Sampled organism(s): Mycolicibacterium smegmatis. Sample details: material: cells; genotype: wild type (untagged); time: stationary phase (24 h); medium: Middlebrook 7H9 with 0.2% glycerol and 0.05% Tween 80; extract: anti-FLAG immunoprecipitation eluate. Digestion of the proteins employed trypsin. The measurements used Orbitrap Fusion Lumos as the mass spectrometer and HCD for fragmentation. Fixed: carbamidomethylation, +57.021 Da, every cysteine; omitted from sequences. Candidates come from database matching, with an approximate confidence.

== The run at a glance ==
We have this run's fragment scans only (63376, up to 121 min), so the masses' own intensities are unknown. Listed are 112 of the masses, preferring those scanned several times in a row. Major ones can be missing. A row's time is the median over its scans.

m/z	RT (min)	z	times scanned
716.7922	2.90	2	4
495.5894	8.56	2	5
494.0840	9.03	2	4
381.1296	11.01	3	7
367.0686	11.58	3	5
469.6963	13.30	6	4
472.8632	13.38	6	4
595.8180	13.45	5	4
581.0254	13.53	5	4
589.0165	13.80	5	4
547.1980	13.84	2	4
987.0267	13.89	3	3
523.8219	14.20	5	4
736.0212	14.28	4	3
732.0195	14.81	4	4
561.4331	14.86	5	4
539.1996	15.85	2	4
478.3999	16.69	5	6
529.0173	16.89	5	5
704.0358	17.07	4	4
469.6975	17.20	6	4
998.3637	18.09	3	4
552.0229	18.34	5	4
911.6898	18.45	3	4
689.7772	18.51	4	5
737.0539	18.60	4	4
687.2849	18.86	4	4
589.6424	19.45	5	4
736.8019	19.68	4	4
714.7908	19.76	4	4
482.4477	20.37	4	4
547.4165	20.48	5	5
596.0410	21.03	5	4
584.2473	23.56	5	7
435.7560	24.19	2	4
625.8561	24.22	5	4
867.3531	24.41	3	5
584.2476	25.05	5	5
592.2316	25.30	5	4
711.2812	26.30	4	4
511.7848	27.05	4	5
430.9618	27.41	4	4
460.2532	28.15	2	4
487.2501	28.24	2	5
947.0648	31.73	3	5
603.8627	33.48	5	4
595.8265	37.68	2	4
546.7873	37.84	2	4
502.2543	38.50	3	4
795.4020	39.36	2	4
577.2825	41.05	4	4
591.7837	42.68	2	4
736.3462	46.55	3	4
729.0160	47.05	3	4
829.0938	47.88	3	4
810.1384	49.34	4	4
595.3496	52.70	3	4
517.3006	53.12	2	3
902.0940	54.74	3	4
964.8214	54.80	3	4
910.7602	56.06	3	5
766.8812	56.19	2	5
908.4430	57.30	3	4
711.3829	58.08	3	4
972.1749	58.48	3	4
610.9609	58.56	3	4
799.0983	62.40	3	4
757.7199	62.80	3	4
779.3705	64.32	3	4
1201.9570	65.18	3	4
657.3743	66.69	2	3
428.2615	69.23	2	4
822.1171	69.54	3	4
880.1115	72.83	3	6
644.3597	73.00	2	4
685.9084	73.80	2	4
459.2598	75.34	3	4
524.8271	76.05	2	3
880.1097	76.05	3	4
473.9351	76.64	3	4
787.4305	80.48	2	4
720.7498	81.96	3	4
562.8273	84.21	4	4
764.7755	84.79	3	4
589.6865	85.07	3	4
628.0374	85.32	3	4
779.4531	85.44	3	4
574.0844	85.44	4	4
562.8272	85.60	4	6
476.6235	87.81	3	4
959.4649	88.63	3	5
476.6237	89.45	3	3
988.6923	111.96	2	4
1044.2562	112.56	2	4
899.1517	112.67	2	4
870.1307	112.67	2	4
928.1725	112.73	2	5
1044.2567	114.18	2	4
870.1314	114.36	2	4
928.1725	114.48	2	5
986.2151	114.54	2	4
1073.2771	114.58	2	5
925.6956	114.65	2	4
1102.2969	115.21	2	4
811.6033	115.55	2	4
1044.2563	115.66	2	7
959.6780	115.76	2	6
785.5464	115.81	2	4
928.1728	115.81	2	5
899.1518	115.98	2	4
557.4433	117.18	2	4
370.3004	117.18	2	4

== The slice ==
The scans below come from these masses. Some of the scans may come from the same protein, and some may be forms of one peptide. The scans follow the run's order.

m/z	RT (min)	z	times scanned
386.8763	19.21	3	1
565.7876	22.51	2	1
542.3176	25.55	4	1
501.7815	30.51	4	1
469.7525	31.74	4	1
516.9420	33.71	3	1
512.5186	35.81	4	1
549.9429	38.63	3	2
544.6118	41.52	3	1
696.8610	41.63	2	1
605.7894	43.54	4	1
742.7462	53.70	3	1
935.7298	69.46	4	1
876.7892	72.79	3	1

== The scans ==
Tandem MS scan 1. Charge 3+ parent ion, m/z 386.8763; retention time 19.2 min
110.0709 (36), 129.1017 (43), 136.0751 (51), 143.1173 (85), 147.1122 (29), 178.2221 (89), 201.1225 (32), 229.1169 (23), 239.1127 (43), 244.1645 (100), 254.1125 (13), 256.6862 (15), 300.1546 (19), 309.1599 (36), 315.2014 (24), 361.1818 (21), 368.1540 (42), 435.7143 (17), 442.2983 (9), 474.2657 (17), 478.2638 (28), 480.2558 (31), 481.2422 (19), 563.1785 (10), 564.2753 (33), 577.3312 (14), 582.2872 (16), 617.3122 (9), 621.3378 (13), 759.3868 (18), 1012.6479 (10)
Peak identities: 110.07 [Imm-H], 129.10 [y1-18], 136.08 [Imm-Y], 147.11 [y1], 201.12 [int(TV)], 239.11 [b2], 244.16 [y2], 315.20 [y3], 368.15 [b3], 478.26 [y4], 481.24 [b4], 564.28 [b5-18], 577.33 [y5], 582.29 [b5]
Plausible peptides:
- THELTVYAPK (prob. 0.99)
Source protein: GDP-mannose-dependent alpha-(1-6)-phosphatidylinositol monomannoside mannosyltransferase (pimB, A0R043)

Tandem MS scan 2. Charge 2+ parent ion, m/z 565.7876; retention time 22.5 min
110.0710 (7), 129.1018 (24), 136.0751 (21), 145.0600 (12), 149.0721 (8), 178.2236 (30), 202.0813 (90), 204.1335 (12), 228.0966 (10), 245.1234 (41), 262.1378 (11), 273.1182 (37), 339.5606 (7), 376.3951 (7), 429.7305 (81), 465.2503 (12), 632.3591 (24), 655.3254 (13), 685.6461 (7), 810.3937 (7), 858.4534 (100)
Peak identities: 129.10 [y1-18], 145.06 [b2], 202.08 [b3], 204.13 [y2], 245.12 [a4], 273.12 [b4], 429.73 [y8^2+], 465.25 [y9^2+], 632.36 [y6], 655.33 [int(PETVLD)], 858.45 [y8]
Plausible peptides:
- SGGAPETVLDGK (prob. 0.90)
Source protein: GDP-mannose-dependent alpha-(1-6)-phosphatidylinositol monomannoside mannosyltransferase (pimB, A0R043)

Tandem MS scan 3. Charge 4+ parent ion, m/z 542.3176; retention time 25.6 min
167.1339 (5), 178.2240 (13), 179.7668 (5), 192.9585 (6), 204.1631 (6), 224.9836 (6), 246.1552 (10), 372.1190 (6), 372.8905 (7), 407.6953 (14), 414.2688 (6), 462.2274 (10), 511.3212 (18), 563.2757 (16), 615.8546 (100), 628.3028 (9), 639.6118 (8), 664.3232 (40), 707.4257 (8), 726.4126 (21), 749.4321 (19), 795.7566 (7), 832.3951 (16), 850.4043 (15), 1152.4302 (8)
Peak identities: 372.89 [b10^3+], 414.27 [y4], 511.32 [y5], 615.85 [b12^2+], 726.41 [y8], 749.43 [b15^2+]
Plausible peptides:
- ITRPRPPVAQGGPLGASPPAVK (prob. 0.90)
Source protein: DUF2993 domain-containing protein (MSMEI_2063, I7G796)
Probable co-eluting peptide: RFDVASSSITTTDAR, charge 3, m/z 542.94; its peaks: 246.16 [y2], 462.23 [y4], 563.28 [y5], 664.32 [y6], 850.40 [b8]

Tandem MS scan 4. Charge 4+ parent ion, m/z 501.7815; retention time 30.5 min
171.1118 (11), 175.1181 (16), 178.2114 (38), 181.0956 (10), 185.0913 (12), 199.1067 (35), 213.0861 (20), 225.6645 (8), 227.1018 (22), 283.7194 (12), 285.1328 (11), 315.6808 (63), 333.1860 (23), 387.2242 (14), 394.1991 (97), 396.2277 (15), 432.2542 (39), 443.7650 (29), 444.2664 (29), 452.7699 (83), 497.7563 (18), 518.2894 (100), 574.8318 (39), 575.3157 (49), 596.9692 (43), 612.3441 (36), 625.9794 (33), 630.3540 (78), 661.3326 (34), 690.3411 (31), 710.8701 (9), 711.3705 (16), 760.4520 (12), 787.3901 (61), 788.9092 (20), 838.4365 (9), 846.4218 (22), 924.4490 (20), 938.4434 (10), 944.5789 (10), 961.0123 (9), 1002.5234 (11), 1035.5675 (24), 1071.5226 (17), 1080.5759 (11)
Peak identities: 171.11 [int(VA)], 175.12 [y1], 181.10 [int(PT-18)], 199.11 [int(PT)], 227.10 [int(PE)], 315.68 [y6^2+], 333.19 [y3], 387.22 [b7-18^2+], 396.23 [b7^2+], 432.25 [y4], 443.77 [b8-18^2+], 444.27 [b8-18^2+ M+1], 452.77 [b8^2+], 518.29 [b9^2+], 574.83 [b10^2+], 612.34 [y6-18], 630.35 [y6], 838.44 [y8-18], 1035.57 [b9]
Plausible peptides:
- VVRHPTTLMLPEPTVASR (prob. 0.90)
Source protein: GDP-mannose-dependent alpha-(1-6)-phosphatidylinositol monomannoside mannosyltransferase (pimB, A0R043)
Probable co-eluting peptide: KSPDGVVHLFHPDTGERI, charge 4, m/z 501.76; its peaks: 575.32 [y5], 690.34 [y6], 787.39 [y7], 924.45 [y8], 1071.52 [y9], 1080.58 [b10]

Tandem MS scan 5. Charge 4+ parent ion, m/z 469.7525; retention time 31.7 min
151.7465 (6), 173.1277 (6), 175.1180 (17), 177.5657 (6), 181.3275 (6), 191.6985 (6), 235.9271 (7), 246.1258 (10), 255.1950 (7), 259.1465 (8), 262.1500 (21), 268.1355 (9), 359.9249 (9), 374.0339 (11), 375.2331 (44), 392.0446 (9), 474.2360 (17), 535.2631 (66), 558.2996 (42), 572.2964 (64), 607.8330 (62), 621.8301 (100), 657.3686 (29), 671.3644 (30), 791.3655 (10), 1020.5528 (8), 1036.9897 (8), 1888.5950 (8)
Peak identities: 175.12 [y1], 262.15 [y2], 268.14 [y4^2+], 375.23 [y3], 474.24 [b8^2+], 535.26 [y4], 572.30 [b10^2+], 621.83 [b11^2+], 671.36 [b12^2+], 791.37 [b7]
Plausible peptides:
- ERYGLGDRPVVVCLSR (prob. 0.98)
Source protein: GDP-mannose-dependent alpha-(1-6)-phosphatidylinositol monomannoside mannosyltransferase (pimB, A0R043)

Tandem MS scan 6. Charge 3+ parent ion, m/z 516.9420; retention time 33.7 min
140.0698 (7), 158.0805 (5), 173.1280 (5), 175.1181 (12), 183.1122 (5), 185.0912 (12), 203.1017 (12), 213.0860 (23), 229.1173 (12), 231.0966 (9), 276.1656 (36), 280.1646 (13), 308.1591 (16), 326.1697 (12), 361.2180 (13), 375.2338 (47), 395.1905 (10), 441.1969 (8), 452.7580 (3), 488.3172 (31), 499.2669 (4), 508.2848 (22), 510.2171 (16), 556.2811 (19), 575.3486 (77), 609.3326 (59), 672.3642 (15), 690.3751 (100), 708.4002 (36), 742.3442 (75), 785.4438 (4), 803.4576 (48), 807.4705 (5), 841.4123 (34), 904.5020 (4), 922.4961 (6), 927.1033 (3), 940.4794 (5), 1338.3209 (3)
Peak identities: 175.12 [y1], 361.22 [y3], 508.28 [y4], 556.28 [b5], 609.33 [y5], 708.40 [y6], 742.34 [b7], 807.47 [y7], 841.41 [b8], 922.50 [y8], 940.48 [b9]
Plausible peptides:
- RIGNDADVVTFVSR (prob. 0.99)
Source protein: GDP-mannose-dependent alpha-(1-6)-phosphatidylinositol monomannoside mannosyltransferase (pimB, A0R043)

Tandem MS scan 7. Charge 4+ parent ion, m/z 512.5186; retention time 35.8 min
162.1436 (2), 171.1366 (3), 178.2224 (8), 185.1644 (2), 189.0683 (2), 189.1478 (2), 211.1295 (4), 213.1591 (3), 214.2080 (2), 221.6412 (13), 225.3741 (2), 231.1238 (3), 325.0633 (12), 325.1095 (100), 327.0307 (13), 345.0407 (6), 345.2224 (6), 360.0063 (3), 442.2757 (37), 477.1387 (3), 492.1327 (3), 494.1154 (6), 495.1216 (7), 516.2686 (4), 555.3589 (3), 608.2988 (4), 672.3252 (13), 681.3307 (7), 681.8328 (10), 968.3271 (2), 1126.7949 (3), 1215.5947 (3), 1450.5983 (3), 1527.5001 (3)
Peak identities: 185.16 [a2], 213.16 [b2], 221.64 [y4^2+], 345.22 [y3], 442.28 [y4], 516.27 [b10^2+], 555.36 [y5], 672.33 [b13-18^2+], 681.33 [b13^2+], 681.83 [b13^2+ M+1]
Plausible peptides:
- IVASTHGHEVGWSMLPVAR (prob. 0.90)
Source protein: GDP-mannose-dependent alpha-(1-6)-phosphatidylinositol monomannoside mannosyltransferase (pimB, A0R043)

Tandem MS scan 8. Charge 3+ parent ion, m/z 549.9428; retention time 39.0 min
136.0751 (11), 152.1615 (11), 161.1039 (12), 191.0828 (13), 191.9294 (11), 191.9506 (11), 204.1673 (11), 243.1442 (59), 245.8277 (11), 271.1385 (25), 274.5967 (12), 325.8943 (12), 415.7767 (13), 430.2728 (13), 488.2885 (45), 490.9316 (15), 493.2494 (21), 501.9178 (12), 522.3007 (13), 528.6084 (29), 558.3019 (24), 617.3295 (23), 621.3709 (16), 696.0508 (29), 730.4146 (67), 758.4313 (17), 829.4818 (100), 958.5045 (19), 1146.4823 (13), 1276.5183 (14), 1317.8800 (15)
Peak identities: 191.08 [a2], 522.30 [y4], 528.61 [prec-64^3+], 621.37 [y5], 758.43 [y6], 958.50 [y8]
Plausible peptides:
- M(ox)ASDLGVAEHVVFTR (prob. 0.90)
Source protein: GDP-mannose-dependent alpha-(1-6)-phosphatidylinositol monomannoside mannosyltransferase (pimB, A0R043)
Probable co-eluting peptide: GGGVVLEPIMK, charge 2, m/z 550.31; its peaks: 271.14 [b4], 488.29 [y4], 617.33 [y5], 730.41 [y6], 829.48 [y7]

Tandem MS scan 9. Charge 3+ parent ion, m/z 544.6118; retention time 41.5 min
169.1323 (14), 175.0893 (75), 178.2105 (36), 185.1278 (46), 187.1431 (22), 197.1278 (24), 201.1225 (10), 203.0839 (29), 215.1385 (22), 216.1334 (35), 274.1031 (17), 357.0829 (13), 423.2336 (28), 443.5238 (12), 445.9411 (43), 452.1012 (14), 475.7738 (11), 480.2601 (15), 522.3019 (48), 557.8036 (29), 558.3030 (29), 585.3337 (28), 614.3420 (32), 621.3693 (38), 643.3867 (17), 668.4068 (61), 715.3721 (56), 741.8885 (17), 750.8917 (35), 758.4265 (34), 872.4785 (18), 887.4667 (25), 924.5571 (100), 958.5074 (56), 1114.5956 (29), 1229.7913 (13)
Against scan 8, this peptide measures about 15.99 Da lighter. Recurring here: that scan's y4, y5, y6 and y8.
Peak identities: 175.09 [a2], 203.08 [b2], 274.10 [int(ASD)], 423.23 [y3], 522.30 [y4], 557.80 [y10^2+], 558.30 [y10^2+ M+1], 614.34 [y11^2+], 621.37 [y5], 715.37 [y13^2+], 741.89 [y14-18^2+], 750.89 [y14^2+], 758.43 [y6], 887.47 [y7], 958.51 [y8], 1114.60 [y10]
Plausible peptides:
- MASDLGVAEHVVFTR (prob. 0.99)
Source protein: GDP-mannose-dependent alpha-(1-6)-phosphatidylinositol monomannoside mannosyltransferase (pimB, A0R043)

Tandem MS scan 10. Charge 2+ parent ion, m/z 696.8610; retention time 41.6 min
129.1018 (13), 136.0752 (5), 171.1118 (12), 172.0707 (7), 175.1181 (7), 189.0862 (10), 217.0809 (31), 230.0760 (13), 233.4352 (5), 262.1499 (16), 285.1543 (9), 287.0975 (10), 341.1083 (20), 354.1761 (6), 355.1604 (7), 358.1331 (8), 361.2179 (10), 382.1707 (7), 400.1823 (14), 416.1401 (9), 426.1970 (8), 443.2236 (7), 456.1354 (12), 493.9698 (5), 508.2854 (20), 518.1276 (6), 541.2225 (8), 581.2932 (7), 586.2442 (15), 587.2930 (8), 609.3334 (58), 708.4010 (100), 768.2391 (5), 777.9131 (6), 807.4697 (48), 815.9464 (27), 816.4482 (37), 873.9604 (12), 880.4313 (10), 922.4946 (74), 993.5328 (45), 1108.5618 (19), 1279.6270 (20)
Relative to scan 6, the neutral mass is about 156.10 Da lighter. Recurring here: scan 6's y1, y3, y4, y5, y6, y7 and y8. Shifted by that mass: that scan's b5 to 400.18 (b4 here), b7 to 586.24 (b6 here).
Peak identities: 171.11 [b2], 172.07 [int(GN)], 175.12 [y1], 230.08 [int(ND)], 262.15 [y2], 285.15 [b3], 287.10 [int(GND)], 358.13 [int(GNDA)], 361.22 [y3], 382.17 [b4-18], 400.18 [b4], 416.14 [int(NDAD)], 508.29 [y4], 586.24 [b6], 609.33 [y5], 708.40 [y6], 807.47 [y7], 922.49 [y8], 993.53 [y9], 1108.56 [y10], 1279.63 [y12]
Plausible peptides:
- IGNDADVVTFVSR (prob. 0.99)
Source protein: GDP-mannose-dependent alpha-(1-6)-phosphatidylinositol monomannoside mannosyltransferase (pimB, A0R043)

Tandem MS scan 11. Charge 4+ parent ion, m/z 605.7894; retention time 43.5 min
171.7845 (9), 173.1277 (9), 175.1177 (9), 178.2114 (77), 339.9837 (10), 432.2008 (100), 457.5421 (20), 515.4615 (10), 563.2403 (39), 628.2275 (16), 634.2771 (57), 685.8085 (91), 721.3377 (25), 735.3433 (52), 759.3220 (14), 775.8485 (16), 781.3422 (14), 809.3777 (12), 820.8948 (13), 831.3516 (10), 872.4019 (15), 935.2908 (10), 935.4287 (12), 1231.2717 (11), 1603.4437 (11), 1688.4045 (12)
Peak identities: 175.12 [y1], 432.20 [y3], 563.24 [y4], 634.28 [y5], 781.34 [y6]
Plausible peptides:
- GIPAEELPAHHAMADVFAMPCR (prob. 0.60)
Source protein: GDP-mannose-dependent alpha-(1-6)-phosphatidylinositol monomannoside mannosyltransferase (pimB, A0R043), if the peptide is right

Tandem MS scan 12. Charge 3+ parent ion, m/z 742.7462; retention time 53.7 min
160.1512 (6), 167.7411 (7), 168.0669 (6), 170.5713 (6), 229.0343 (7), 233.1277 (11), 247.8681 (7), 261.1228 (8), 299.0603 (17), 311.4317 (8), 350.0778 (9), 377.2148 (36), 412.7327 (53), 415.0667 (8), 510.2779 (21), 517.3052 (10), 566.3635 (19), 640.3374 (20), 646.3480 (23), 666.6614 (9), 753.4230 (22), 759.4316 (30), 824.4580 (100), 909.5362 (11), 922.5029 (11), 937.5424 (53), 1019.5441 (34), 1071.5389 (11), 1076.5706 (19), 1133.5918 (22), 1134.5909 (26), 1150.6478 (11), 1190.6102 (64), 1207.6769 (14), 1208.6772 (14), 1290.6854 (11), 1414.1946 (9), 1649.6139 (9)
Peak identities: 233.13 [int(PY-28)], 261.12 [int(PY)], 377.21 [b7^2+], 412.73 [b8^2+], 510.28 [y8^2+], 517.31 [y4], 640.34 [b6], 646.35 [y5], 753.42 [b7], 759.43 [y6], 824.46 [b8], 922.50 [y7], 937.54 [b9], 1019.54 [y8], 1076.57 [y9], 1133.59 [y10], 1134.59 [y10 M+1], 1150.65 [b12], 1190.61 [y11], 1207.68 [b13], 1208.68 [b13 M+1]
Plausible peptides:
- RVPDTALAIVGGGPYLETLQR (prob. 0.99)
Source protein: GDP-mannose-dependent alpha-(1-6)-phosphatidylinositol monomannoside mannosyltransferase (pimB, A0R043)

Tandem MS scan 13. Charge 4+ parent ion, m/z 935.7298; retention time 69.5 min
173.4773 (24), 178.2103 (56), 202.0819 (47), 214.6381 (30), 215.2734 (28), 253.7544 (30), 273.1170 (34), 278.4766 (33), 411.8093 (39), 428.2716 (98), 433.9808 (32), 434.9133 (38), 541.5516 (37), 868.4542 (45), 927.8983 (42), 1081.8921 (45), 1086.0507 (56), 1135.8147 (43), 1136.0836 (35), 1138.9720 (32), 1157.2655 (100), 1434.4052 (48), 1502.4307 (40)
Peak identities: 202.08 [b3], 214.64 [y3^2+], 273.12 [b4], 428.27 [y3], 1086.05 [y21^2+]
Plausible peptides:
- SGGAPETVLDGKTGTVVDGTDVDAITTAVGDLLADPRR (prob. 0.60)
Source protein: GDP-mannose-dependent alpha-(1-6)-phosphatidylinositol monomannoside mannosyltransferase (pimB, A0R043), if the peptide is right

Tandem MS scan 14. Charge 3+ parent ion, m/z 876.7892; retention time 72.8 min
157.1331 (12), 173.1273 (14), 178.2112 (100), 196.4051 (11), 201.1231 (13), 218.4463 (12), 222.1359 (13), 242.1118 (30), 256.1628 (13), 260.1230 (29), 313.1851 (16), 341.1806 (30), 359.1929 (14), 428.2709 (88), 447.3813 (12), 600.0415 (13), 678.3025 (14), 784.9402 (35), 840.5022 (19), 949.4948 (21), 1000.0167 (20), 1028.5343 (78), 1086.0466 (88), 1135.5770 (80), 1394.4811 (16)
Peak identities: 173.13 [int(TV-28)], 201.12 [int(TV)], 242.11 [b3-18], 260.12 [b3], 341.18 [b4-18], 359.19 [b4], 428.27 [y3], 784.94 [y15^2+], 840.50 [y7], 949.49 [y18^2+], 1000.02 [y19^2+], 1028.53 [y20^2+], 1086.05 [y21^2+], 1135.58 [y22^2+]
Plausible peptides:
- TGTVVDGTDVDAITTAVGDLLADPRR (prob. 0.90)
Source protein: GDP-mannose-dependent alpha-(1-6)-phosphatidylinositol monomannoside mannosyltransferase (pimB, A0R043)

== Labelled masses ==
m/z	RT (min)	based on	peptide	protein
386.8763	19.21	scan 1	THELTVYAPK	pimB
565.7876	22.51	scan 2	SGGAPETVLDGK	pimB
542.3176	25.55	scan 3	ITRPRPPVAQGGPLGASPPAVK	DUF2993 domain-containing protein (I7G796)
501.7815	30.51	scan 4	VVRHPTTLMLPEPTVASR	pimB
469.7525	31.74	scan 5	ERYGLGDRPVVVCLSR	pimB
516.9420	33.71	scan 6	RIGNDADVVTFVSR	pimB
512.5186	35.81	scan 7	IVASTHGHEVGWSMLPVAR	pimB
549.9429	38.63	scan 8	M(ox)ASDLGVAEHVVFTR	pimB
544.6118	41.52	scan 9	MASDLGVAEHVVFTR	pimB
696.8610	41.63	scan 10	IGNDADVVTFVSR	pimB
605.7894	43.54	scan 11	GIPAEELPAHHAMADVFAMPCR (uncertain)	pimB, if the peptide is right
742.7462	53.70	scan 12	RVPDTALAIVGGGPYLETLQR	pimB
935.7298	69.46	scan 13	SGGAPETVLDGKTGTVVDGTDVDAITTAVGDLLADPRR (uncertain)	pimB, if the peptide is right
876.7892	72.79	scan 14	TGTVVDGTDVDAITTAVGDLLADPRR	pimB

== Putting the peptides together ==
- Scans 1, 2, 4, 5, 6, 7, 8, 9, 10, 12 and 14: 10 peptides of GDP-mannose-dependent alpha-(1-6)-phosphatidylinositol monomannoside mannosyltransferase (pimB, A0R043). These scans cover residues 29-38, 56-73, 109-127, 132-145, 185-200, 220-255 and 307-344 of its 382 residues. Scans 11 and 13 may belong here too.